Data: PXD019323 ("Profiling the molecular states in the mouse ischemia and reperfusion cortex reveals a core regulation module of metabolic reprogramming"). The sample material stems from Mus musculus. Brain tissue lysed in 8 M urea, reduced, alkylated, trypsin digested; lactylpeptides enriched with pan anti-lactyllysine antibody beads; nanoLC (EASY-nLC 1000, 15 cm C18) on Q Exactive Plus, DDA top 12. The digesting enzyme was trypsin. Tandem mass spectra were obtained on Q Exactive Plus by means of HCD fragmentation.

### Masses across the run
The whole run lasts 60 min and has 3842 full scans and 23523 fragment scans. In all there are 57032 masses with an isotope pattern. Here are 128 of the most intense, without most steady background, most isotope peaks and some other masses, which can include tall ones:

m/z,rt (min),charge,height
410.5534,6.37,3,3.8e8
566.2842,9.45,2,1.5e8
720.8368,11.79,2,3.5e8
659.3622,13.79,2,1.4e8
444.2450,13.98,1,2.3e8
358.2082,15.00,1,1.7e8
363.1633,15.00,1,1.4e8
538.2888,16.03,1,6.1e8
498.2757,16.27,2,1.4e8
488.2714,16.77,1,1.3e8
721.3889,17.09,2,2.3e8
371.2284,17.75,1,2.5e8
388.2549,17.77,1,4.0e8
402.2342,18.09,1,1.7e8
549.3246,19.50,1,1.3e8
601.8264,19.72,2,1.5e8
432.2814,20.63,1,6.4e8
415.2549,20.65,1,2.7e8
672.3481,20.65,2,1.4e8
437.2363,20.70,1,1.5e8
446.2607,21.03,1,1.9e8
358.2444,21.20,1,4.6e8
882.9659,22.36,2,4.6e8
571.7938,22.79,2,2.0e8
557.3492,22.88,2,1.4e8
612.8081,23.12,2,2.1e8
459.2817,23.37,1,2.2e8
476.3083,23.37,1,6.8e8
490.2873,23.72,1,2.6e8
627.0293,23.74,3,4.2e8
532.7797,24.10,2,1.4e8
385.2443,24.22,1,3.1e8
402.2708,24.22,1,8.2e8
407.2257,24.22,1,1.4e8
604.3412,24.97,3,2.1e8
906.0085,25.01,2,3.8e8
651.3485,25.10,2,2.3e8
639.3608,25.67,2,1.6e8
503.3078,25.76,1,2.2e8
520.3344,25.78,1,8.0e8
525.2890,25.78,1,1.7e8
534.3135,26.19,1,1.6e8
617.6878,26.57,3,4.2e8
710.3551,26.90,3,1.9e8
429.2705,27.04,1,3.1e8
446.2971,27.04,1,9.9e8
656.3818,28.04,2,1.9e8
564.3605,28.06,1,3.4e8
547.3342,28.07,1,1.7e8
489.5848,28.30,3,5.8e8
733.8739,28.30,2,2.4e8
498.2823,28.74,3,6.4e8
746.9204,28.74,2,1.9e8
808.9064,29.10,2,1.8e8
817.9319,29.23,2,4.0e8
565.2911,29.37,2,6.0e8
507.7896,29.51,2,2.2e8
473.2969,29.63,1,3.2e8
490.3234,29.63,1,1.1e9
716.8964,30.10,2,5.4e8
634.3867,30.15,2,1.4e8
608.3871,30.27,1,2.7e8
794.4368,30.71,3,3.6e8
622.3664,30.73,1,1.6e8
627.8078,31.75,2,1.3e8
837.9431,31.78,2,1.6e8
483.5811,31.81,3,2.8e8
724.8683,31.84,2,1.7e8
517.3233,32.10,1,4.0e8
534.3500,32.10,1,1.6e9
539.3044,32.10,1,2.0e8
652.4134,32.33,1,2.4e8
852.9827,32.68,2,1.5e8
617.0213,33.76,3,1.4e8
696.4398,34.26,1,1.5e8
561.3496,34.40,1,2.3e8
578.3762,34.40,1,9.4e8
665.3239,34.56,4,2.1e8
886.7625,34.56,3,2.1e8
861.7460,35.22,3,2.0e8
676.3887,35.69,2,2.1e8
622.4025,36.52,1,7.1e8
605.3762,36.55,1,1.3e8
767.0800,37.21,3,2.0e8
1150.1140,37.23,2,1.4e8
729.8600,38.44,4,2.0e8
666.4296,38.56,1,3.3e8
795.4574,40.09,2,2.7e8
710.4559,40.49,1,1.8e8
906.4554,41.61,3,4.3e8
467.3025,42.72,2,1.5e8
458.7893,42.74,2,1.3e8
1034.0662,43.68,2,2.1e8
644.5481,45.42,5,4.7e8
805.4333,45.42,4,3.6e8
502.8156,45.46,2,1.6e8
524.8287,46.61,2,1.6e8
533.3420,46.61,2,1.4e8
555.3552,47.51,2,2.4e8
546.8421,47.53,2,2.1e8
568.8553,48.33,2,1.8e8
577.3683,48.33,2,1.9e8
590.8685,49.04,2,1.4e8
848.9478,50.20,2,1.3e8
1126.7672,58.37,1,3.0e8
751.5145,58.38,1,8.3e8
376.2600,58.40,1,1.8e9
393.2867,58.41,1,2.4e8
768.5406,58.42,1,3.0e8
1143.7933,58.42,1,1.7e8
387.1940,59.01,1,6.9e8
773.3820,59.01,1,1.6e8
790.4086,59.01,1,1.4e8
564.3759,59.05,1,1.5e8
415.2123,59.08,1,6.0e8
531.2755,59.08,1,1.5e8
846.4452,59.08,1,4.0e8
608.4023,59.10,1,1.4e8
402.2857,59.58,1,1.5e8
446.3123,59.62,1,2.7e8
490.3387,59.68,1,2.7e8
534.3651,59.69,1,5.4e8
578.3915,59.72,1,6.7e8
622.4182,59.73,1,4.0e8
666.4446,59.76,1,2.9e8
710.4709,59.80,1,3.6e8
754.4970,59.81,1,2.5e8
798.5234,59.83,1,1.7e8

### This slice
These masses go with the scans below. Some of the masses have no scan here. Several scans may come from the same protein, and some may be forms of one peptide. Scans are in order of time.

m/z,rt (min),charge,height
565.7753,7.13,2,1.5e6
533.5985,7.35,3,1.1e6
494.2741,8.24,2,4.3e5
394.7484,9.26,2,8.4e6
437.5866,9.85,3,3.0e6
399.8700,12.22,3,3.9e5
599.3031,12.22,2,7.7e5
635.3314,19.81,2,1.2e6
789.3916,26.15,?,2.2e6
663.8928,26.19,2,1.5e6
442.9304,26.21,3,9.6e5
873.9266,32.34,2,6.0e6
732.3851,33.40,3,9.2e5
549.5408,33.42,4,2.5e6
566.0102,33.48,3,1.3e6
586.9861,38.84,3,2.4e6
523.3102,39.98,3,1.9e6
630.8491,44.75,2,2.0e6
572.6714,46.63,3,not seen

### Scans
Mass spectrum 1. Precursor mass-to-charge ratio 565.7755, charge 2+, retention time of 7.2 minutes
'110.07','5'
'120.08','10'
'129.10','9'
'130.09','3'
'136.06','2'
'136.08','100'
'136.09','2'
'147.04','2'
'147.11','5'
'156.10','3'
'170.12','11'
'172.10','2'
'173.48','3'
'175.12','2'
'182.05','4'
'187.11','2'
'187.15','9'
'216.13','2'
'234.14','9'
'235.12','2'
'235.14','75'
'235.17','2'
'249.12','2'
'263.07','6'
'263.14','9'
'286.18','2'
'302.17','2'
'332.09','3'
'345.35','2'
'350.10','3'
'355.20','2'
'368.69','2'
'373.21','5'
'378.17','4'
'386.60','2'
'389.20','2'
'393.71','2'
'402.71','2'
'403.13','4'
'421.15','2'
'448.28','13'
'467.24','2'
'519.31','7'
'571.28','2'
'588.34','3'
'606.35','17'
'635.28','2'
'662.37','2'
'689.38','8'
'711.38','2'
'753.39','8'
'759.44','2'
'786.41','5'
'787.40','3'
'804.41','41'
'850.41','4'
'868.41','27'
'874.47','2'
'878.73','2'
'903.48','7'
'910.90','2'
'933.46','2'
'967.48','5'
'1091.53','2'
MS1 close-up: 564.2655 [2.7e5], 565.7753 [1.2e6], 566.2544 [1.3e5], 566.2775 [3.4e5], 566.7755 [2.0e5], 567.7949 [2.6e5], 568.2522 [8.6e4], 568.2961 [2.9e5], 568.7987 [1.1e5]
Peptide candidates:
1. YVDM(ox)SAK(hib)SK | 0.90
Identified fragments:
'110.07','5' none
'120.08','10' none
'129.10','9' y1-H2O
'130.09','3' y1-NH3
'136.06','2' none
'136.08','100' Imm-Y
'136.09','2' none
'147.04','2' none
'147.11','5' y1
'156.10','3' none
'170.12','11' none
'172.10','2' none
'173.48','3' none
'175.12','2' none
'182.05','4' none
'187.11','2' none
'187.15','9' none
'216.13','2' y2-H2O
'234.14','9' y2
'235.12','2' none
'235.14','75' a2
'235.17','2' none
'249.12','2' none
'263.07','6' int(DM(ox))
'263.14','9' b2
'286.18','2' int(AK(hib))
'302.17','2' int(K(hib)S)
'332.09','3' int(DM(ox)S-H2O)
'345.35','2' none
'350.10','3' int(DM(ox)S)
'355.20','2' int(SAK(hib)-H2O)
'368.69','2' y6-NH3++
'373.21','5' int(SAK(hib))
'378.17','4' b3
'386.60','2' none
'389.20','2' none
'393.71','2' none
'402.71','2' none
'403.13','4' none
'421.15','2' none
'448.28','13' y3
'467.24','2' none
'519.31','7' y4
'571.28','2' none
'588.34','3' y5-H2O
'606.35','17' y5
'635.28','2' none
'662.37','2' none
'689.38','8' y6-CH4SO
'711.38','2' none
'753.39','8' y6
'759.44','2' none
'786.41','5' none
'787.40','3' none
'804.41','41' y7-CH4SO
'850.41','4' y7-H2O
'868.41','27' y7
'874.47','2' none
'878.73','2' none
'903.48','7' y8-CH4SO
'910.90','2' none
'933.46','2' none
'967.48','5' y8
'1091.53','2' none

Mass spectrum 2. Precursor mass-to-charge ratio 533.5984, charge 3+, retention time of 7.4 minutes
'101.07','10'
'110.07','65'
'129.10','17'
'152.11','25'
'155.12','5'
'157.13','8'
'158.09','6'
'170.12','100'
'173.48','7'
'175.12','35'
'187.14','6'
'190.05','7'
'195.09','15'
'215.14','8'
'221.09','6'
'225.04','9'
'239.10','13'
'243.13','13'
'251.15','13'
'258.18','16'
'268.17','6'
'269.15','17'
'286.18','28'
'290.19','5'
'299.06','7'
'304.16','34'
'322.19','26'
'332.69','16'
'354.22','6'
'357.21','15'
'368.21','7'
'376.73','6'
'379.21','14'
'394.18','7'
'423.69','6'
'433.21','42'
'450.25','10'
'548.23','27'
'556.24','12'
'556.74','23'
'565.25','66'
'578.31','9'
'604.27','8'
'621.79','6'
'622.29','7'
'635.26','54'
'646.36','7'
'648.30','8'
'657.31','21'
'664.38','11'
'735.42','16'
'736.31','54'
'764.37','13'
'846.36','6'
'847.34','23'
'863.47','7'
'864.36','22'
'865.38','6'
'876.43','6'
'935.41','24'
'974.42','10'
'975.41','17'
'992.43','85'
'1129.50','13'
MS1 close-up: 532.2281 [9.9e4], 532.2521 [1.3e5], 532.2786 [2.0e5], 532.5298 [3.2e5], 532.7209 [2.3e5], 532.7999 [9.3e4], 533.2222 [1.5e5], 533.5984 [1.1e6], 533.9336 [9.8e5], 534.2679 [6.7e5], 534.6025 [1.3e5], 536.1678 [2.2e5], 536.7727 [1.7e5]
Peptide candidates:
1. AK(hib)ALHGAQTSDEER | 0.90
Identified fragments:
'101.07','10' Imm-Q
'110.07','65' Imm-H
'129.10','17' none
'152.11','25' none
'155.12','5' none
'157.13','8' none
'158.09','6' y1-NH3
'170.12','100' none
'173.48','7' none
'175.12','35' y1
'187.14','6' none
'190.05','7' none
'195.09','15' int(HG)
'215.14','8' none
'221.09','6' none
'225.04','9' none
'239.10','13' none
'243.13','13' none
'251.15','13' int(LH)
'258.18','16' a2
'268.17','6' b2-H2O
'269.15','17' b2-NH3
'286.18','28' b2
'290.19','5' none
'299.06','7' none
'304.16','34' y2
'322.19','26' int(ALH)
'332.69','16' b6++
'354.22','6' none
'357.21','15' b3
'368.21','7' b7++
'376.73','6' none
'379.21','14' int(ALHG)
'394.18','7' int(HGAQ)
'423.69','6' y7-H2O++
'433.21','42' y3
'450.25','10' none
'548.23','27' y4
'556.24','12' y10-H2O++
'556.74','23' y10-NH3++
'565.25','66' y10++
'578.31','9' none
'604.27','8' none
'621.79','6' y11++
'622.29','7' y11++ 13C
'635.26','54' y5
'646.36','7' b6-H2O
'648.30','8' none
'657.31','21' y12++
'664.38','11' b6
'735.42','16' b7
'736.31','54' y6
'764.37','13' y13++
'846.36','6' y7-H2O
'847.34','23' y7-NH3
'863.47','7' b8
'864.36','22' y7
'865.38','6' none
'876.43','6' none
'935.41','24' y8
'974.42','10' y9-H2O
'975.41','17' y9-NH3
'992.43','85' y9
'1129.50','13' y10

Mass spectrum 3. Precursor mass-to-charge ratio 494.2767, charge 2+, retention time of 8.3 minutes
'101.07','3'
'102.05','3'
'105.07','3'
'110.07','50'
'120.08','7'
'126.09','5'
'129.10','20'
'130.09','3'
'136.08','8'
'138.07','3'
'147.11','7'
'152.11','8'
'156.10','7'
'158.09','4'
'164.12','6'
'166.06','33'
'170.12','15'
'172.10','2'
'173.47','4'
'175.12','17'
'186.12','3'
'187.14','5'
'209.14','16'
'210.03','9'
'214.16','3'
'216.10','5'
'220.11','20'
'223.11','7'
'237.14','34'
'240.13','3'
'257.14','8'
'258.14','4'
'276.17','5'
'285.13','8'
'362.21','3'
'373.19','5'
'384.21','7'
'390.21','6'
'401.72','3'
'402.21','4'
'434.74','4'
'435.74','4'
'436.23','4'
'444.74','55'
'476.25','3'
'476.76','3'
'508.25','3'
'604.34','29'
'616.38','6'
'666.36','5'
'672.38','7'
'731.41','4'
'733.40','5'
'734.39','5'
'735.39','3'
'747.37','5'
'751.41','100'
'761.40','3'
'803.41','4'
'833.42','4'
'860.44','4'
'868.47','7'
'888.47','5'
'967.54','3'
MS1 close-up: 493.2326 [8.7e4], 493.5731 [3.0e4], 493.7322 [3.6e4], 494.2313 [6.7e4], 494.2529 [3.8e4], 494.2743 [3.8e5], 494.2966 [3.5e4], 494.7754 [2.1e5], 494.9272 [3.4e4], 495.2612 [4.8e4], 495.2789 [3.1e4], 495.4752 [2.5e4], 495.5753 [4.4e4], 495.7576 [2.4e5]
Peptide candidates:
1. VHFK(hib)NTR | 0.90
Identified fragments:
'101.07','3' none
'102.05','3' none
'105.07','3' none
'110.07','50' Imm-H
'120.08','7' Imm-F
'126.09','5' none
'129.10','20' none
'130.09','3' none
'136.08','8' none
'138.07','3' none
'147.11','7' none
'152.11','8' none
'156.10','7' none
'158.09','4' y1-NH3
'164.12','6' none
'166.06','33' none
'170.12','15' none
'172.10','2' none
'173.47','4' none
'175.12','17' y1
'186.12','3' none
'187.14','5' none
'209.14','16' a2
'210.03','9' none
'214.16','3' none
'216.10','5' int(NT)
'220.11','20' none
'223.11','7' none
'237.14','34' b2
'240.13','3' none
'257.14','8' int(HF-CO)
'258.14','4' none
'276.17','5' y2
'285.13','8' int(HF)
'362.21','3' int(FK(hib))
'373.19','5' y3-NH3
'384.21','7' b3
'390.21','6' y3
'401.72','3' none
'402.21','4' none
'434.74','4' none
'435.74','4' y6-H2O++
'436.23','4' none
'444.74','55' y6++
'476.25','3' int(FK(hib)N)
'476.76','3' none
'508.25','3' none
'604.34','29' y4
'616.38','6' none
'666.36','5' none
'672.38','7' none
'731.41','4' none
'733.40','5' y5-H2O
'734.39','5' none
'735.39','3' none
'747.37','5' none
'751.41','100' y5
'761.40','3' none
'803.41','4' none
'833.42','4' none
'860.44','4' none
'868.47','7' none
'888.47','5' y6
'967.54','3' none

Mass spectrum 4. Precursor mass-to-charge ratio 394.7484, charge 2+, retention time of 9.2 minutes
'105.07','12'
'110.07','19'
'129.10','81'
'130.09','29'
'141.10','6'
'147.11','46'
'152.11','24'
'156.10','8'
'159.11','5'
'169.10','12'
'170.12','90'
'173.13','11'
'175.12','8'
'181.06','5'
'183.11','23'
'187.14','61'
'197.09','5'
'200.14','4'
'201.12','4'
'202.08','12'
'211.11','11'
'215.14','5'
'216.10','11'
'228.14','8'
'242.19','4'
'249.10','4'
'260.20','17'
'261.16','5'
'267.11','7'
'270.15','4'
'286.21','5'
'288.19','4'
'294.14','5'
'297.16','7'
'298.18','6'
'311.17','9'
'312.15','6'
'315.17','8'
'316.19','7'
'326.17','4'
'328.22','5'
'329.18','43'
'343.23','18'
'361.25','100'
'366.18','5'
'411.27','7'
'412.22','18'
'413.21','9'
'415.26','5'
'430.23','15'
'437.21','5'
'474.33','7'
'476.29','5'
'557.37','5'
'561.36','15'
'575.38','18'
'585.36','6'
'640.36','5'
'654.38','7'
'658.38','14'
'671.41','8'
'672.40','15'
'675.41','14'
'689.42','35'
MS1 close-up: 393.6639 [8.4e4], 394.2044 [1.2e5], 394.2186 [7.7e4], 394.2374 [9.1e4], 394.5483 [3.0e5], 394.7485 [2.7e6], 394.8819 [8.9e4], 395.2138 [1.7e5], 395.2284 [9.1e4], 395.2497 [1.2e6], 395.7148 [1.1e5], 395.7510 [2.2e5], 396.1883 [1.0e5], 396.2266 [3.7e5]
Peptide candidates:
1. INLSTLK | 0.80
Identified fragments:
'105.07','12' none
'110.07','19' none
'129.10','81' y1-H2O
'130.09','29' y1-NH3
'141.10','6' none
'147.11','46' y1
'152.11','24' none
'156.10','8' none
'159.11','5' none
'169.10','12' none
'170.12','90' none
'173.13','11' none
'175.12','8' none
'181.06','5' none
'183.11','23' none
'187.14','61' none
'197.09','5' none
'200.14','4' a2
'201.12','4' none
'202.08','12' none
'211.11','11' b2-NH3
'215.14','5' none
'216.10','11' none
'228.14','8' b2
'242.19','4' y2-H2O
'249.10','4' none
'260.20','17' y2
'261.16','5' none
'267.11','7' none
'270.15','4' none
'286.21','5' none
'288.19','4' none
'294.14','5' none
'297.16','7' int(NLS-H2O)
'298.18','6' none
'311.17','9' none
'312.15','6' none
'315.17','8' int(NLS)
'316.19','7' none
'326.17','4' none
'328.22','5' none
'329.18','43' none
'343.23','18' y3-H2O
'361.25','100' y3
'366.18','5' none
'411.27','7' none
'412.22','18' none
'413.21','9' none
'415.26','5' int(LSTL)
'430.23','15' none
'437.21','5' none
'474.33','7' none
'476.29','5' none
'557.37','5' none
'561.36','15' y5
'575.38','18' none
'585.36','6' none
'640.36','5' none
'654.38','7' none
'658.38','14' y6-NH3
'671.41','8' none
'672.40','15' none
'675.41','14' y6
'689.42','35' none

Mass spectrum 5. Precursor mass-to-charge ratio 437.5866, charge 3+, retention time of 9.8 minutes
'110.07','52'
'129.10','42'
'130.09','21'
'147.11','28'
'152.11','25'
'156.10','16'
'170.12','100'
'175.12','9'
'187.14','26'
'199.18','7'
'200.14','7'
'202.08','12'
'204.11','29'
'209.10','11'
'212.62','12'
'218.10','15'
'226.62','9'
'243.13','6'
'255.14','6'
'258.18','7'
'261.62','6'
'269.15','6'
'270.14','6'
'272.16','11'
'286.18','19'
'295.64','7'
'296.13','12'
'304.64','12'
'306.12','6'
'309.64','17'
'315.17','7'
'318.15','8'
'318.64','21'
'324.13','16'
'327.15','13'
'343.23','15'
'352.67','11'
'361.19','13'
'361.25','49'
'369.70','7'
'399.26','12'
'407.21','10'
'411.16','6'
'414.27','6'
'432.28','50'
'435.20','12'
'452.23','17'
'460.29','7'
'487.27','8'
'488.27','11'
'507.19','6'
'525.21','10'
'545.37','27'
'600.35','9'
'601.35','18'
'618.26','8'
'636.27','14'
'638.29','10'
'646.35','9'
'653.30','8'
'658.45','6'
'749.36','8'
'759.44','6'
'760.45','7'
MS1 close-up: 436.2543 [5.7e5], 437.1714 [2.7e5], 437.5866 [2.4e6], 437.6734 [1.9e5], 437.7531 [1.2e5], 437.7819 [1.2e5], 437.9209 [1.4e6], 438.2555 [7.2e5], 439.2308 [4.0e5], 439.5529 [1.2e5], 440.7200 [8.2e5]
Peptide candidates:
1. KDAHSNLLAK(hib)K | 0.90
Identified fragments:
'110.07','52' Imm-H
'129.10','42' y1-H2O
'130.09','21' y1-NH3
'147.11','28' y1
'152.11','25' none
'156.10','16' none
'170.12','100' none
'175.12','9' none
'187.14','26' none
'199.18','7' none
'200.14','7' none
'202.08','12' none
'204.11','29' none
'209.10','11' none
'212.62','12' none
'218.10','15' b4-NH3++
'226.62','9' b4++
'243.13','6' none
'255.14','6' none
'258.18','7' none
'261.62','6' b5-NH3++
'269.15','6' none
'270.14','6' none
'272.16','11' none
'286.18','19' none
'295.64','7' none
'296.13','12' int(AHS)
'304.64','12' none
'306.12','6' none
'309.64','17' none
'315.17','7' b3
'318.15','8' b6-H2O++
'318.64','21' b6-NH3++
'324.13','16' int(DAH)
'327.15','13' b6++
'343.23','15' y2-H2O
'352.67','11' none
'361.19','13' none
'361.25','49' y2
'369.70','7' none
'399.26','12' int(LAK(hib))
'407.21','10' none
'411.16','6' int(DAHS)
'414.27','6' y3-H2O
'432.28','50' y3
'435.20','12' b4-NH3
'452.23','17' b4
'460.29','7' none
'487.27','8' none
'488.27','11' none
'507.19','6' none
'525.21','10' none
'545.37','27' y4
'600.35','9' none
'601.35','18' none
'618.26','8' none
'636.27','14' b6-NH3
'638.29','10' none
'646.35','9' none
'653.30','8' b6
'658.45','6' y5
'749.36','8' b7-NH3
'759.44','6' none
'760.45','7' none

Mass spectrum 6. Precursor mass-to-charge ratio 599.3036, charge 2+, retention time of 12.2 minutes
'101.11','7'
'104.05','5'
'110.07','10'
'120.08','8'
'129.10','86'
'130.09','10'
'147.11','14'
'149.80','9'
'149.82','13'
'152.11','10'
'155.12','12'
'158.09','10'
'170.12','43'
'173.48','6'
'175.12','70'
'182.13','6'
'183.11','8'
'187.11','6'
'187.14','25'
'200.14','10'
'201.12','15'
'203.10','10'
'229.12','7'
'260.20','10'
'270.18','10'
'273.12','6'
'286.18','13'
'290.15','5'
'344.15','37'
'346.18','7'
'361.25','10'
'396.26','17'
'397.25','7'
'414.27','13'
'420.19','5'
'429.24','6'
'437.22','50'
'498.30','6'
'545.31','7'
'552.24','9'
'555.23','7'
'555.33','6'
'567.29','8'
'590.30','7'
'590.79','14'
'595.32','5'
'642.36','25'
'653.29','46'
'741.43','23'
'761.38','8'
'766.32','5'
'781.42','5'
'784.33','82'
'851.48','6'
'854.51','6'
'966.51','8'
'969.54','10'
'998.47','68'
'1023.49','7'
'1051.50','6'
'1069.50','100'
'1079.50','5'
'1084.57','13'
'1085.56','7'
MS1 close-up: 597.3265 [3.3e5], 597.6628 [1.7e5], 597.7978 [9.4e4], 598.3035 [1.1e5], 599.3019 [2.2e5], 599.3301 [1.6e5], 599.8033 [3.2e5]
Peptide candidates:
1. KAK(hib)MTDFDR | 0.90
Identified fragments:
'101.11','7' a1
'104.05','5' Imm-M
'110.07','10' none
'120.08','8' Imm-F
'129.10','86' none
'130.09','10' none
'147.11','14' none
'149.80','9' none
'149.82','13' none
'152.11','10' none
'155.12','12' none
'158.09','10' y1-NH3
'170.12','43' none
'173.48','6' none
'175.12','70' y1
'182.13','6' b2-H2O
'183.11','8' b2-NH3
'187.11','6' none
'187.14','25' none
'200.14','10' b2
'201.12','15' none
'203.10','10' none
'229.12','7' none
'260.20','10' none
'270.18','10' none
'273.12','6' y2-NH3
'286.18','13' int(AK(hib))
'290.15','5' y2
'344.15','37' none
'346.18','7' int(K(hib)M)
'361.25','10' none
'396.26','17' b3-H2O
'397.25','7' b3-NH3
'414.27','13' b3
'420.19','5' y3-NH3
'429.24','6' none
'437.22','50' y3
'498.30','6' none
'545.31','7' b4
'552.24','9' y4
'555.23','7' none
'555.33','6' none
'567.29','8' none
'590.30','7' prec-H2O++
'590.79','14' prec-NH3++
'595.32','5' none
'642.36','25' none
'653.29','46' y5
'741.43','23' none
'761.38','8' b6
'766.32','5' y6-H2O
'781.42','5' none
'784.33','82' y6
'851.48','6' none
'854.51','6' none
'966.51','8' none
'969.54','10' none
'998.47','68' y7
'1023.49','7' b8
'1051.50','6' y8-H2O
'1069.50','100' y8
'1079.50','5' none
'1084.57','13' none
'1085.56','7' none

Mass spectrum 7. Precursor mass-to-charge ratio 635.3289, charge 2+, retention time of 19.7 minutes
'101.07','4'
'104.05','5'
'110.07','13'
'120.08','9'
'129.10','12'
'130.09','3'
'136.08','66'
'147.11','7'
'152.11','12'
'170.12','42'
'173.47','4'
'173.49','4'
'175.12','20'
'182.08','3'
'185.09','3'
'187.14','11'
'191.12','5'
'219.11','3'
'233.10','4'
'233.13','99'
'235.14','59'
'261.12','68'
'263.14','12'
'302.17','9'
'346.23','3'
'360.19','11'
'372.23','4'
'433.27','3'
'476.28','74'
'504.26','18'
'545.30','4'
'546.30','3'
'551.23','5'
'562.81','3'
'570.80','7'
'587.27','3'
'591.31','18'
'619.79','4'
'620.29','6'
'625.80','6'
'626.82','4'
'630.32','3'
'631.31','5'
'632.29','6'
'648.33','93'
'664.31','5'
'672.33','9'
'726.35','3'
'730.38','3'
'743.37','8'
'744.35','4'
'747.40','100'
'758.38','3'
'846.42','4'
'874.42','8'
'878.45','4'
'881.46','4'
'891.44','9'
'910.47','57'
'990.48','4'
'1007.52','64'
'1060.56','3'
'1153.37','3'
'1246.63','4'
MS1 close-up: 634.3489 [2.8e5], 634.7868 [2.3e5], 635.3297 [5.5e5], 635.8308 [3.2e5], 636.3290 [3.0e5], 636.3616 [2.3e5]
Peptide candidates:
1. YVPYVGDSK(hib)R | 0.90
Identified fragments:
'101.07','4' none
'104.05','5' none
'110.07','13' none
'120.08','9' none
'129.10','12' none
'130.09','3' none
'136.08','66' Imm-Y
'147.11','7' none
'152.11','12' none
'170.12','42' none
'173.47','4' none
'173.49','4' none
'175.12','20' y1
'182.08','3' none
'185.09','3' none
'187.14','11' none
'191.12','5' none
'219.11','3' none
'233.10','4' none
'233.13','99' int(PY-CO)
'235.14','59' a2
'261.12','68' int(PY)
'263.14','12' b2
'302.17','9' int(SK(hib))
'346.23','3' none
'360.19','11' b3
'372.23','4' y2-NH3
'433.27','3' none
'476.28','74' y3
'504.26','18' y8++
'545.30','4' none
'546.30','3' none
'551.23','5' none
'562.81','3' none
'570.80','7' none
'587.27','3' none
'591.31','18' y4
'619.79','4' none
'620.29','6' none
'625.80','6' none
'626.82','4' none
'630.32','3' y5-H2O
'631.31','5' y5-NH3
'632.29','6' none
'648.33','93' y5
'664.31','5' none
'672.33','9' none
'726.35','3' none
'730.38','3' none
'743.37','8' none
'744.35','4' none
'747.40','100' y6
'758.38','3' none
'846.42','4' none
'874.42','8' none
'878.45','4' none
'881.46','4' none
'891.44','9' none
'910.47','57' y7
'990.48','4' y8-NH3
'1007.52','64' y8
'1060.56','3' none
'1153.37','3' none
'1246.63','4' none

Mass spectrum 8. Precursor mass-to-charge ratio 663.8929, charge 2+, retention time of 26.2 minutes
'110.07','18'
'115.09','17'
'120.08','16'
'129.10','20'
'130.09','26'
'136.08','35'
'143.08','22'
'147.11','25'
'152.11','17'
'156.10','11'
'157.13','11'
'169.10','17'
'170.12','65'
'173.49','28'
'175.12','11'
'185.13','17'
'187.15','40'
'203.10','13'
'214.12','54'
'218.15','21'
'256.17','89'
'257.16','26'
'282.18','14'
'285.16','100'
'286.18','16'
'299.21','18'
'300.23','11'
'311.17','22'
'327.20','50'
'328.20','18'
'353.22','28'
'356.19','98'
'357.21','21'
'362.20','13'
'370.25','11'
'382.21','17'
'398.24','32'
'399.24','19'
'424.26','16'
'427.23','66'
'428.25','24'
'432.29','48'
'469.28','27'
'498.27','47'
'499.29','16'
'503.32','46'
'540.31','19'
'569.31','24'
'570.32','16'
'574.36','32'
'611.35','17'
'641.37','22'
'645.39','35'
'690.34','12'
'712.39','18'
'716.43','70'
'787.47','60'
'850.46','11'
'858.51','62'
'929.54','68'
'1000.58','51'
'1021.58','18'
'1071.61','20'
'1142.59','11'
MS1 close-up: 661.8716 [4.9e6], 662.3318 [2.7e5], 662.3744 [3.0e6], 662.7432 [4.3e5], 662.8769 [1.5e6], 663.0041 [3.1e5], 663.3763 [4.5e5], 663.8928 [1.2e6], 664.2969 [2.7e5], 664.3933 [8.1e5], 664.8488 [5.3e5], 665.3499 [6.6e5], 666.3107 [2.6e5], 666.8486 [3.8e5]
Peptide candidates:
1. AAIAAAAAAAAAK(hib)AK | 0.90
Identified fragments:
'110.07','18' none
'115.09','17' a2
'120.08','16' none
'129.10','20' y1-H2O
'130.09','26' y1-NH3
'136.08','35' none
'143.08','22' b2
'147.11','25' y1
'152.11','17' none
'156.10','11' none
'157.13','11' int(AI-CO)
'169.10','17' none
'170.12','65' none
'173.49','28' none
'175.12','11' none
'185.13','17' int(AI)
'187.15','40' none
'203.10','13' none
'214.12','54' int(AAA)
'218.15','21' y2
'256.17','89' b3
'257.16','26' none
'282.18','14' none
'285.16','100' int(AAAA)
'286.18','16' int(AK(hib))
'299.21','18' a4
'300.23','11' none
'311.17','22' none
'327.20','50' b4
'328.20','18' none
'353.22','28' none
'356.19','98' none
'357.21','21' int(AAK(hib))
'362.20','13' none
'370.25','11' a5
'382.21','17' none
'398.24','32' b5
'399.24','19' none
'424.26','16' none
'427.23','66' none
'428.25','24' int(AAAK(hib))
'432.29','48' y3
'469.28','27' b6
'498.27','47' none
'499.29','16' none
'503.32','46' y4
'540.31','19' b7
'569.31','24' none
'570.32','16' none
'574.36','32' y5
'611.35','17' b8
'641.37','22' none
'645.39','35' y6
'690.34','12' none
'712.39','18' none
'716.43','70' y7
'787.47','60' y8
'850.46','11' none
'858.51','62' y9
'929.54','68' y10
'1000.58','51' y11
'1021.58','18' none
'1071.61','20' y12
'1142.59','11' none

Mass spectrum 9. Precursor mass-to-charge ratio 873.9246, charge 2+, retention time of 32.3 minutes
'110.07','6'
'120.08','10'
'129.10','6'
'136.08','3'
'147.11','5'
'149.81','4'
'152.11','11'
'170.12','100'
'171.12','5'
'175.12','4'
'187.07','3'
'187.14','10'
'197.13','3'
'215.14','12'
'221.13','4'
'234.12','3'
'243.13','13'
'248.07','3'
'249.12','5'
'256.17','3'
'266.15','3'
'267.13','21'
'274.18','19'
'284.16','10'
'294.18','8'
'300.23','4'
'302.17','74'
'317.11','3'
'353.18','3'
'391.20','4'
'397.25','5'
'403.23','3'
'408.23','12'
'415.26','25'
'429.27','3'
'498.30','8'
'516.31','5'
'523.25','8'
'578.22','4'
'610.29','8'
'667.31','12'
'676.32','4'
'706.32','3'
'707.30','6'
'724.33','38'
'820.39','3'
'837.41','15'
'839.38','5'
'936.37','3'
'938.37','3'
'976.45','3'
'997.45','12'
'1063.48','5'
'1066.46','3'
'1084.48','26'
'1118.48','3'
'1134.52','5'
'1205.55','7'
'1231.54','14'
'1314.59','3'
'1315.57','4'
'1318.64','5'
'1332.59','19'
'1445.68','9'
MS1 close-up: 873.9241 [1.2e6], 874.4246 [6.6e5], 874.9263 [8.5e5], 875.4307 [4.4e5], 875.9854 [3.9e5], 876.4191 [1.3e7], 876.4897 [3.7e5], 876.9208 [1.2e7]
Peptide candidates:
1. SK(hib)LTFSC(cam)LGGSDNFK | 0.90
Identified fragments:
'110.07','6' none
'120.08','10' Imm-F
'129.10','6' y1-H2O
'136.08','3' none
'147.11','5' y1
'149.81','4' none
'152.11','11' none
'170.12','100' none
'171.12','5' none
'175.12','4' none
'187.07','3' none
'187.14','10' int(LT-CO)
'197.13','3' int(LT-H2O)
'215.14','12' int(LT)
'221.13','4' int(TF-CO)
'234.12','3' none
'243.13','13' none
'248.07','3' int(SC(cam))
'249.12','5' int(TF)
'256.17','3' none
'266.15','3' none
'267.13','21' none
'274.18','19' a2
'284.16','10' b2-H2O
'294.18','8' y2
'300.23','4' none
'302.17','74' b2
'317.11','3' int(SDN)
'353.18','3' none
'391.20','4' y3-NH3
'397.25','5' b3-H2O
'403.23','3' none
'408.23','12' y3
'415.26','25' b3
'429.27','3' int(K(hib)LT)
'498.30','8' b4-H2O
'516.31','5' b4
'523.25','8' y4
'578.22','4' none
'610.29','8' y5
'667.31','12' y6
'676.32','4' none
'706.32','3' y7-H2O
'707.30','6' y7-NH3
'724.33','38' y7
'820.39','3' y8-NH3
'837.41','15' y8
'839.38','5' none
'936.37','3' none
'938.37','3' none
'976.45','3' none
'997.45','12' y9
'1063.48','5' none
'1066.46','3' y10-H2O
'1084.48','26' y10
'1118.48','3' none
'1134.52','5' none
'1205.55','7' none
'1231.54','14' y11
'1314.59','3' y12-H2O
'1315.57','4' y12-NH3
'1318.64','5' none
'1332.59','19' y12
'1445.68','9' y13

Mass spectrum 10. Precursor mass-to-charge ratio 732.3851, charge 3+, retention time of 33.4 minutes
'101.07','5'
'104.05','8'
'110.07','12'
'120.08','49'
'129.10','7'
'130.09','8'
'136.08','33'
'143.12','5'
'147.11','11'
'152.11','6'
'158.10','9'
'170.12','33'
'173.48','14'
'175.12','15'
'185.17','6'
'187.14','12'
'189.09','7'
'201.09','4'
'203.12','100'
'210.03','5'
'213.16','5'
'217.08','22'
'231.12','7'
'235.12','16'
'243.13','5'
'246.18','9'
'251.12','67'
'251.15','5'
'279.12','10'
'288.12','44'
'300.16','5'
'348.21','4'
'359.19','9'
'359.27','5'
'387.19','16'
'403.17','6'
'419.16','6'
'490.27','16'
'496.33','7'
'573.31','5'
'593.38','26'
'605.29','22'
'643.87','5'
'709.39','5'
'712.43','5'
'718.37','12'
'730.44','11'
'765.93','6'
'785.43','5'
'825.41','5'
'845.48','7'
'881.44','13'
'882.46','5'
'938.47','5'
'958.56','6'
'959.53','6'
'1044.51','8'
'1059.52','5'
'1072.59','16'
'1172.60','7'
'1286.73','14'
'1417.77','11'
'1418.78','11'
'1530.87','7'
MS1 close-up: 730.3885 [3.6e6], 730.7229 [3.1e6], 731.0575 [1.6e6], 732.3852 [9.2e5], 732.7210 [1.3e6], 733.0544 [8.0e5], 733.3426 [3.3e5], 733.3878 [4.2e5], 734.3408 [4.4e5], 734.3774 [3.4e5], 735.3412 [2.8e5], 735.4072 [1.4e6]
Peptide candidates:
1. FMSEAVIMK(hib)NLDHPHIVK | 0.90
Identified fragments:
'101.07','5' none
'104.05','8' Imm-M
'110.07','12' Imm-H
'120.08','49' Imm-F
'129.10','7' y1-H2O
'130.09','8' y1-NH3
'136.08','33' none
'143.12','5' none
'147.11','11' y1
'152.11','6' none
'158.10','9' none
'170.12','33' none
'173.48','14' none
'175.12','15' none
'185.17','6' none
'187.14','12' none
'189.09','7' none
'201.09','4' none
'203.12','100' none
'210.03','5' none
'213.16','5' none
'217.08','22' none
'231.12','7' none
'235.12','16' none
'243.13','5' none
'246.18','9' y2
'251.12','67' a2
'251.15','5' none
'279.12','10' b2
'288.12','44' int(SEA)
'300.16','5' int(EAV)
'348.21','4' int(PHI)
'359.19','9' none
'359.27','5' y3
'387.19','16' int(SEAV)
'403.17','6' none
'419.16','6' int(MSEA)
'490.27','16' none
'496.33','7' y4
'573.31','5' int(IMK(hib)N)
'593.38','26' y5
'605.29','22' none
'643.87','5' y10++
'709.39','5' y11++
'712.43','5' none
'718.37','12' none
'730.44','11' y6
'765.93','6' y12++
'785.43','5' none
'825.41','5' none
'845.48','7' y7
'881.44','13' none
'882.46','5' none
'938.47','5' none
'958.56','6' y8
'959.53','6' none
'1044.51','8' none
'1059.52','5' none
'1072.59','16' y9
'1172.60','7' none
'1286.73','14' y10
'1417.77','11' y11
'1418.78','11' y11 13C
'1530.87','7' y12

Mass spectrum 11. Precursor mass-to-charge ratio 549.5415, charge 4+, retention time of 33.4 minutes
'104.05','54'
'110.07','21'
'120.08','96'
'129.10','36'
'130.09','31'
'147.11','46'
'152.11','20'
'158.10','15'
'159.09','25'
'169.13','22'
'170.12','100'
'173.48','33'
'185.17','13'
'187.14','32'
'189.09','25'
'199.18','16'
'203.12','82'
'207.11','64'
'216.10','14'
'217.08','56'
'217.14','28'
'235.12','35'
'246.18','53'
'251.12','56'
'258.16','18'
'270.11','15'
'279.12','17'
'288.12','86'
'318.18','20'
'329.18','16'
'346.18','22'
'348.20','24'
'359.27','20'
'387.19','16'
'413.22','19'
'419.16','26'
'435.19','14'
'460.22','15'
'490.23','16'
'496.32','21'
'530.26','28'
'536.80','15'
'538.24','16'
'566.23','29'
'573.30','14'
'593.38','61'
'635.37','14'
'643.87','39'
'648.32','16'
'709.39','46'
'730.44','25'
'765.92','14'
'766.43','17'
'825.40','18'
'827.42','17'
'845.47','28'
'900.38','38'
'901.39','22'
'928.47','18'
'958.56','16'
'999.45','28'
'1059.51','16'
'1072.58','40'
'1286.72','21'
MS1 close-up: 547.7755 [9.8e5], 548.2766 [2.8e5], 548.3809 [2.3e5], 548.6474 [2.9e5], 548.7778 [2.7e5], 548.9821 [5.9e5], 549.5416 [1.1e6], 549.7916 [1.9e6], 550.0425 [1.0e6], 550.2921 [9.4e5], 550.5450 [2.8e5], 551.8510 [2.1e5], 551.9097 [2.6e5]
The same neutral mass as scan 10, in a different charge state and at about the same time. The peaks in common include scan 10's y6, y7, y8, y9, y10, y10++, y11++ and y12++.
Peptide candidates:
1. FMSEAVIMK(hib)NLDHPHIVK | 0.90
Identified fragments:
'104.05','54' Imm-M
'110.07','21' Imm-H
'120.08','96' Imm-F
'129.10','36' y1-H2O
'130.09','31' y1-NH3
'147.11','46' y1
'152.11','20' none
'158.10','15' none
'159.09','25' none
'169.13','22' none
'170.12','100' none
'173.48','33' none
'185.17','13' none
'187.14','32' none
'189.09','25' none
'199.18','16' none
'203.12','82' none
'207.11','64' none
'216.10','14' none
'217.08','56' none
'217.14','28' none
'235.12','35' none
'246.18','53' y2
'251.12','56' a2
'258.16','18' none
'270.11','15' int(SEA-H2O)
'279.12','17' b2
'288.12','86' int(SEA)
'318.18','20' none
'329.18','16' none
'346.18','22' none
'348.20','24' none
'359.27','20' y3
'387.19','16' int(SEAV)
'413.22','19' none
'419.16','26' none
'435.19','14' none
'460.22','15' int(MK(hib)N)
'490.23','16' none
'496.32','21' y4
'530.26','28' none
'536.80','15' y9++
'538.24','16' a5
'566.23','29' b5
'573.30','14' none
'593.38','61' y5
'635.37','14' none
'643.87','39' y10++
'648.32','16' none
'709.39','46' y11++
'730.44','25' y6
'765.92','14' y12++
'766.43','17' y12++ 13C
'825.40','18' none
'827.42','17' none
'845.47','28' y7
'900.38','38' none
'901.39','22' none
'928.47','18' none
'958.56','16' y8
'999.45','28' none
'1059.51','16' none
'1072.58','40' y9
'1286.72','21' y10

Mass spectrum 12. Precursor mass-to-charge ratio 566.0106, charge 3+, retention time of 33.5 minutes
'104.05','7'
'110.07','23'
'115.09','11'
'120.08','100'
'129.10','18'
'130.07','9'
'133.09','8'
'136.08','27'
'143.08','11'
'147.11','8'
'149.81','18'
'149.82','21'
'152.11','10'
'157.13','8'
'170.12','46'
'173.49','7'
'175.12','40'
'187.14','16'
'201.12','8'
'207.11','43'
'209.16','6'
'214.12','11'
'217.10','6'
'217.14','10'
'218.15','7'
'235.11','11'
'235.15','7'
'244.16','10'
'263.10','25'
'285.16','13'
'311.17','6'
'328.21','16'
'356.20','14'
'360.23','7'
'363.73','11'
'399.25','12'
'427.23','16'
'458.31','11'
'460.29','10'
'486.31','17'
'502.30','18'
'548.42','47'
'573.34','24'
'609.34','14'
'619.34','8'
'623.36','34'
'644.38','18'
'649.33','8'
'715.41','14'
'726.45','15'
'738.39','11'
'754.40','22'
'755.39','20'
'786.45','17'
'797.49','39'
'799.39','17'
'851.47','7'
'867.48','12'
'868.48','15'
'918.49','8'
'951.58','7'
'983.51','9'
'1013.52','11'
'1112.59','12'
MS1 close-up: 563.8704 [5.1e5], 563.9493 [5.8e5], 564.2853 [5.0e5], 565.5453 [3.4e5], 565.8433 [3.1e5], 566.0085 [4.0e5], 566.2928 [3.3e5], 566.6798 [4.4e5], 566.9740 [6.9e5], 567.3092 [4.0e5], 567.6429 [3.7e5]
Peptide candidates:
1. KAAVAK(hib)AAIAAAAAAAAAK | 0.75
2. K(hib)AAVAKAAIAAAAAAAAAK | 0.15
These differ only in where the modification sits.
Identified fragments, taking the likeliest candidate:
'104.05','7' none
'110.07','23' none
'115.09','11' none
'120.08','100' none
'129.10','18' y1-H2O
'130.07','9' none
'133.09','8' none
'136.08','27' none
'143.08','11' none
'147.11','8' y1
'149.81','18' none
'149.82','21' none
'152.11','10' none
'157.13','8' none
'170.12','46' none
'173.49','7' none
'175.12','40' none
'187.14','16' none
'201.12','8' y2-NH3
'207.11','43' none
'209.16','6' none
'214.12','11' none
'217.10','6' none
'217.14','10' none
'218.15','7' y2
'235.11','11' none
'235.15','7' none
'244.16','10' none
'263.10','25' none
'285.16','13' none
'311.17','6' none
'328.21','16' b6++
'356.20','14' none
'360.23','7' y4
'363.73','11' b7++
'399.25','12' b8++
'427.23','16' none
'458.31','11' none
'460.29','10' none
'486.31','17' none
'502.30','18' y6
'548.42','47' none
'573.34','24' y7
'609.34','14' none
'619.34','8' none
'623.36','34' none
'644.38','18' y8
'649.33','8' none
'715.41','14' y9
'726.45','15' b7
'738.39','11' none
'754.40','22' none
'755.39','20' none
'786.45','17' y10
'797.49','39' b8
'799.39','17' none
'851.47','7' none
'867.48','12' none
'868.48','15' none
'918.49','8' none
'951.58','7' none
'983.51','9' none
'1013.52','11' none
'1112.59','12' none

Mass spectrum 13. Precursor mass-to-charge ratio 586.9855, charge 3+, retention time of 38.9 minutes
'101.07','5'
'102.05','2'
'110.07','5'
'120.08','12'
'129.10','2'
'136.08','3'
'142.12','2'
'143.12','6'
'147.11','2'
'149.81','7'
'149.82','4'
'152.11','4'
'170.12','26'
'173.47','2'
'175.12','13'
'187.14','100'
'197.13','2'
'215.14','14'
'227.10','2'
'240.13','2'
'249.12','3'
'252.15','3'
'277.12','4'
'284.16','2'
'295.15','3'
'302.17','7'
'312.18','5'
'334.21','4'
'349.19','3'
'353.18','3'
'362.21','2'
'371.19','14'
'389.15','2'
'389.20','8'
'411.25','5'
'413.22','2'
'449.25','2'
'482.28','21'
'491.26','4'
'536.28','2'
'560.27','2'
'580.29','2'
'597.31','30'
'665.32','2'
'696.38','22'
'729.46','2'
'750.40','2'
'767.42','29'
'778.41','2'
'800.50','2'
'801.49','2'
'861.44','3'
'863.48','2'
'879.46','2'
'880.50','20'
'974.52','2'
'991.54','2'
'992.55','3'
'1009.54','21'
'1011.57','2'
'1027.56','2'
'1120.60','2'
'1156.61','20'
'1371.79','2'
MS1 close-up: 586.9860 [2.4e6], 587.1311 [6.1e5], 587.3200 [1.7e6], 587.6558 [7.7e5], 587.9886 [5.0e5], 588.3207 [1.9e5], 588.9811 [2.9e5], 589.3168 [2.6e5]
Peptide candidates:
1. TLSSK(hib)FELAVDAVHR | 0.90
Identified fragments:
'101.07','5' none
'102.05','2' Imm-E
'110.07','5' Imm-H
'120.08','12' Imm-F
'129.10','2' none
'136.08','3' none
'142.12','2' none
'143.12','6' none
'147.11','2' none
'149.81','7' none
'149.82','4' none
'152.11','4' none
'170.12','26' none
'173.47','2' none
'175.12','13' y1
'187.14','100' a2
'197.13','2' b2-H2O
'215.14','14' b2
'227.10','2' none
'240.13','2' none
'249.12','3' int(FE-CO)
'252.15','3' none
'277.12','4' int(FE)
'284.16','2' b3-H2O
'295.15','3' y2-NH3
'302.17','7' b3
'312.18','5' y2
'334.21','4' int(K(hib)F-CO)
'349.19','3' none
'353.18','3' none
'362.21','2' int(K(hib)F)
'371.19','14' b4-H2O
'389.15','2' none
'389.20','8' b4
'411.25','5' y3
'413.22','2' none
'449.25','2' none
'482.28','21' y4
'491.26','4' none
'536.28','2' none
'560.27','2' none
'580.29','2' y5-NH3
'597.31','30' y5
'665.32','2' none
'696.38','22' y6
'729.46','2' none
'750.40','2' b6
'767.42','29' y7
'778.41','2' none
'800.50','2' none
'801.49','2' none
'861.44','3' b7-H2O
'863.48','2' y8-NH3
'879.46','2' b7
'880.50','20' y8
'974.52','2' b8-H2O
'991.54','2' none
'992.55','3' none
'1009.54','21' y9
'1011.57','2' none
'1027.56','2' none
'1120.60','2' none
'1156.61','20' y10
'1371.79','2' none

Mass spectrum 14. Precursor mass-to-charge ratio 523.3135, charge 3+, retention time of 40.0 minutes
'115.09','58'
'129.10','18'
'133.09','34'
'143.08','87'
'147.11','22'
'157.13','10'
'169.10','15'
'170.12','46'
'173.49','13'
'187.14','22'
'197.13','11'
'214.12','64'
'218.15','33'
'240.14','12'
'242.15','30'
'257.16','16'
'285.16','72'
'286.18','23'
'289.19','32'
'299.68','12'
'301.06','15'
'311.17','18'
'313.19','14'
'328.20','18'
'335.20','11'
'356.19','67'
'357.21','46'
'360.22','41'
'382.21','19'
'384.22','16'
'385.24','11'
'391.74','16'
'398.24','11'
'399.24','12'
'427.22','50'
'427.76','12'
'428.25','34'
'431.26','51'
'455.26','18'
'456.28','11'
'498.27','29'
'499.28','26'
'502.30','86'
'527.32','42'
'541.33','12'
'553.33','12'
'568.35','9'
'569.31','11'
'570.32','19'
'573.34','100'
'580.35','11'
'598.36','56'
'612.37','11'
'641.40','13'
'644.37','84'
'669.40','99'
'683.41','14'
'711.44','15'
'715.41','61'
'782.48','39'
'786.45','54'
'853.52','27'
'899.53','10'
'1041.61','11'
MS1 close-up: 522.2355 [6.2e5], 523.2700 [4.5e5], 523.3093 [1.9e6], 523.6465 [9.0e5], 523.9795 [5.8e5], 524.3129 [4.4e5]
Peptide candidates:
1. AAVAK(hib)AAIAAAAAAAAAK | 0.90
Identified fragments:
'115.09','58' a2
'129.10','18' y1-H2O
'133.09','34' none
'143.08','87' b2
'147.11','22' y1
'157.13','10' none
'169.10','15' none
'170.12','46' none
'173.49','13' none
'187.14','22' none
'197.13','11' none
'214.12','64' int(AAA)
'218.15','33' y2
'240.14','12' none
'242.15','30' b3
'257.16','16' none
'285.16','72' int(AAAA)
'286.18','23' none
'289.19','32' y3
'299.68','12' b6++
'301.06','15' none
'311.17','18' none
'313.19','14' b4
'328.20','18' none
'335.20','11' b7++
'356.19','67' none
'357.21','46' int(AK(hib)A)
'360.22','41' y4
'382.21','19' none
'384.22','16' none
'385.24','11' none
'391.74','16' b8++
'398.24','11' none
'399.24','12' none
'427.22','50' none
'427.76','12' none
'428.25','34' none
'431.26','51' y5
'455.26','18' none
'456.28','11' int(AVAK(hib))
'498.27','29' none
'499.28','26' none
'502.30','86' y6
'527.32','42' b5
'541.33','12' none
'553.33','12' none
'568.35','9' none
'569.31','11' none
'570.32','19' none
'573.34','100' y7
'580.35','11' b6-H2O
'598.36','56' b6
'612.37','11' none
'641.40','13' a7
'644.37','84' y8
'669.40','99' b7
'683.41','14' none
'711.44','15' none
'715.41','61' y9
'782.48','39' b8
'786.45','54' y10
'853.52','27' b9
'899.53','10' y11
'1041.61','11' y13

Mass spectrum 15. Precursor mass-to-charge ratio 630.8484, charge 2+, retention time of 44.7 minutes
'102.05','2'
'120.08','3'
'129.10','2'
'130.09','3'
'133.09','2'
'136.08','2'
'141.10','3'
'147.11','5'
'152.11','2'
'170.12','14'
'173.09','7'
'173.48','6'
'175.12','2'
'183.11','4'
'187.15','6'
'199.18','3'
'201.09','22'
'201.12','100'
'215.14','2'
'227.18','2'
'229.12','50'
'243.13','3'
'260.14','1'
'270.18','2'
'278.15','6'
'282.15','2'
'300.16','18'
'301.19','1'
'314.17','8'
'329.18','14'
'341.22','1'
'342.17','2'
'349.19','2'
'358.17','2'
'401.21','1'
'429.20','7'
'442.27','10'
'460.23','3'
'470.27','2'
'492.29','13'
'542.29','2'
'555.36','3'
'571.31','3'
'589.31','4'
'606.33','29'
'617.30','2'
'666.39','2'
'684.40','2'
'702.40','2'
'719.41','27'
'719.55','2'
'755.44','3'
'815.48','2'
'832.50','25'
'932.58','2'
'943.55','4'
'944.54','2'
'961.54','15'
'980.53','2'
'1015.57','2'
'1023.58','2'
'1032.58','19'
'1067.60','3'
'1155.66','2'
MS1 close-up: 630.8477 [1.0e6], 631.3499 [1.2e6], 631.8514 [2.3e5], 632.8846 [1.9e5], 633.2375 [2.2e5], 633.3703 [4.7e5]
Peptide candidates:
1. DLAELINK(hib)MK | 0.90
Identified fragments:
'102.05','2' Imm-E
'120.08','3' none
'129.10','2' y1-H2O
'130.09','3' y1-NH3
'133.09','2' none
'136.08','2' none
'141.10','3' none
'147.11','5' y1
'152.11','2' none
'170.12','14' none
'173.09','7' int(AE-CO)
'173.48','6' none
'175.12','2' none
'183.11','4' none
'187.15','6' none
'199.18','3' int(LI-CO)
'201.09','22' int(AE)
'201.12','100' a2
'215.14','2' int(EL-CO)
'227.18','2' int(LI)
'229.12','50' b2
'243.13','3' int(EL)
'260.14','1' y2-H2O
'270.18','2' none
'278.15','6' y2
'282.15','2' b3-H2O
'300.16','18' b3
'301.19','1' none
'314.17','8' int(LAE)
'329.18','14' int(NK(hib))
'341.22','1' int(LIN)
'342.17','2' none
'349.19','2' none
'358.17','2' none
'401.21','1' none
'429.20','7' b4
'442.27','10' int(INK(hib))
'460.23','3' int(NK(hib)M)
'470.27','2' none
'492.29','13' y3
'542.29','2' b5
'555.36','3' none
'571.31','3' none
'589.31','4' y4-NH3
'606.33','29' y4
'617.30','2' none
'666.39','2' none
'684.40','2' none
'702.40','2' none
'719.41','27' y5
'719.55','2' none
'755.44','3' none
'815.48','2' y6-NH3
'832.50','25' y6
'932.58','2' none
'943.55','4' none
'944.54','2' none
'961.54','15' y7
'980.53','2' none
'1015.57','2' none
'1023.58','2' none
'1032.58','19' y8
'1067.60','3' none
'1155.66','2' none

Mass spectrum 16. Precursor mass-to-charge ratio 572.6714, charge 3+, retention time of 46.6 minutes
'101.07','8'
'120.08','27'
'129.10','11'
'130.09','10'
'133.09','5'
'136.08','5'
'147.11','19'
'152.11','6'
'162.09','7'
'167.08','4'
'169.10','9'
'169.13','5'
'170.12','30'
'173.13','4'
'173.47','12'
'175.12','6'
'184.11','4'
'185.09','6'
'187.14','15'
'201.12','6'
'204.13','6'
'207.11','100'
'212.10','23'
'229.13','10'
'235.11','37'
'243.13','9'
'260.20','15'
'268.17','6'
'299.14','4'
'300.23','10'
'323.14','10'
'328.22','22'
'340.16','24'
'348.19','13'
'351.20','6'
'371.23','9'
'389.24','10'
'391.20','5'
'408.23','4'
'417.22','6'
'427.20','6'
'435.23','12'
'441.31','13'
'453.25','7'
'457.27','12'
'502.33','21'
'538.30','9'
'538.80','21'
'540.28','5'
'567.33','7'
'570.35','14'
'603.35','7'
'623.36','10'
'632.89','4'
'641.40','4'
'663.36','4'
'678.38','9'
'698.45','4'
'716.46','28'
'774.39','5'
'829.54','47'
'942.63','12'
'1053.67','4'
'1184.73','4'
Peptide candidates:
1. SFLSPNQILK(hib)LEIK | 0.90
Identified fragments:
'101.07','8' Imm-Q
'120.08','27' Imm-F
'129.10','11' y1-H2O
'130.09','10' y1-NH3
'133.09','5' none
'136.08','5' none
'147.11','19' y1
'152.11','6' none
'162.09','7' none
'167.08','4' int(SP-H2O)
'169.10','9' none
'169.13','5' none
'170.12','30' none
'173.13','4' int(LS-CO)
'173.47','12' none
'175.12','6' none
'184.11','4' int(PN-CO)
'185.09','6' int(SP)
'187.14','15' none
'201.12','6' int(LS)
'204.13','6' none
'207.11','100' a2
'212.10','23' int(PN)
'229.13','10' none
'235.11','37' b2
'243.13','9' int(LE)
'260.20','15' y2
'268.17','6' none
'299.14','4' int(SPN)
'300.23','10' int(LK(hib)-CO)
'323.14','10' none
'328.22','22' int(LK(hib))
'340.16','24' int(PNQ)
'348.19','13' b3
'351.20','6' none
'371.23','9' y3-H2O
'389.24','10' y3
'391.20','5' none
'408.23','4' none
'417.22','6' b4-H2O
'427.20','6' int(SPNQ)
'435.23','12' b4
'441.31','13' int(ILK(hib))
'453.25','7' int(PNQI)
'457.27','12' int(K(hib)LE)
'502.33','21' y4
'538.30','9' none
'538.80','21' none
'540.28','5' none
'567.33','7' none
'570.35','14' int(LK(hib)LE)
'603.35','7' none
'623.36','10' none
'632.89','4' y10-NH3++
'641.40','4' y10++
'663.36','4' none
'678.38','9' none
'698.45','4' y5-H2O
'716.46','28' y5
'774.39','5' b7
'829.54','47' y6
'942.63','12' y7
'1053.67','4' y8-NH3
'1184.73','4' y9

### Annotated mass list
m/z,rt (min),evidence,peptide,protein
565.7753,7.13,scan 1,YVDM(ox)SAK(hib)SK,Atp5po
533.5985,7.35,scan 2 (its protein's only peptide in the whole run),AK(hib)ALHGAQTSDEER,Slirp (rests on one peptide)
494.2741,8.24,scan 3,VHFK(hib)NTR,Rpl17
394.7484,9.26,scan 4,INLSTLK (uncertain),-
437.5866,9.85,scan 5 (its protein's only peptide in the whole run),KDAHSNLLAK(hib)K,Nipsnap2 (rests on one peptide)
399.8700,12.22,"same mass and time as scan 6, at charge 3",KAK(hib)MTDFDR,Rpl14
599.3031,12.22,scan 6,KAK(hib)MTDFDR,Rpl14
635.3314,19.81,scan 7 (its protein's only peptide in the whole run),YVPYVGDSK(hib)R,Isyna1 (rests on one peptide)
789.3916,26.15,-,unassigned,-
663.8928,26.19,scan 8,AAIAAAAAAAAAK(hib)AK,Rpl14
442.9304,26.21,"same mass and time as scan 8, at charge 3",AAIAAAAAAAAAK(hib)AK,Rpl14
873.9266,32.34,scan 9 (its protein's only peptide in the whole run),SK(hib)LTFSC(cam)LGGSDNFK,Ptges3 (rests on one peptide)
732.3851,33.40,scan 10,FMSEAVIMK(hib)NLDHPHIVK,Ptk2b
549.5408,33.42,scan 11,FMSEAVIMK(hib)NLDHPHIVK,Ptk2b
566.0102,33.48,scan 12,KAAVAK(hib)AAIAAAAAAAAAK (site uncertain),Rpl14
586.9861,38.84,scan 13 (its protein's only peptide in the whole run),TLSSK(hib)FELAVDAVHR,Atxn2l (rests on one peptide)
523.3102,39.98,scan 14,AAVAK(hib)AAIAAAAAAAAAK,Rpl14
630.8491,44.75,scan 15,DLAELINK(hib)MK,Ptk2b
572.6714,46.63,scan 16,SFLSPNQILK(hib)LEIK,Atp5po

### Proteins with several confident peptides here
- Scans 1 and 16: 2 peptides of ATP synthase peripheral stalk subunit OSCP, mitochondrial (Atp5po, Q9DB20). These scans cover residues 163-176 and 193-201 of its 213 residues.
- Scans 6, 8, 12 and 14: 4 peptides of Large ribosomal subunit protein eL14 (Rpl14, Q9CR57). These scans cover residues 101-109 and 142-162 of its 217 residues.
- Scans 10, 11 and 15: 2 peptides of Protein-tyrosine kinase 2-beta (Ptk2b, Q9QVP9). These scans cover residues 471-488 and 949-958 of its 1009 residues.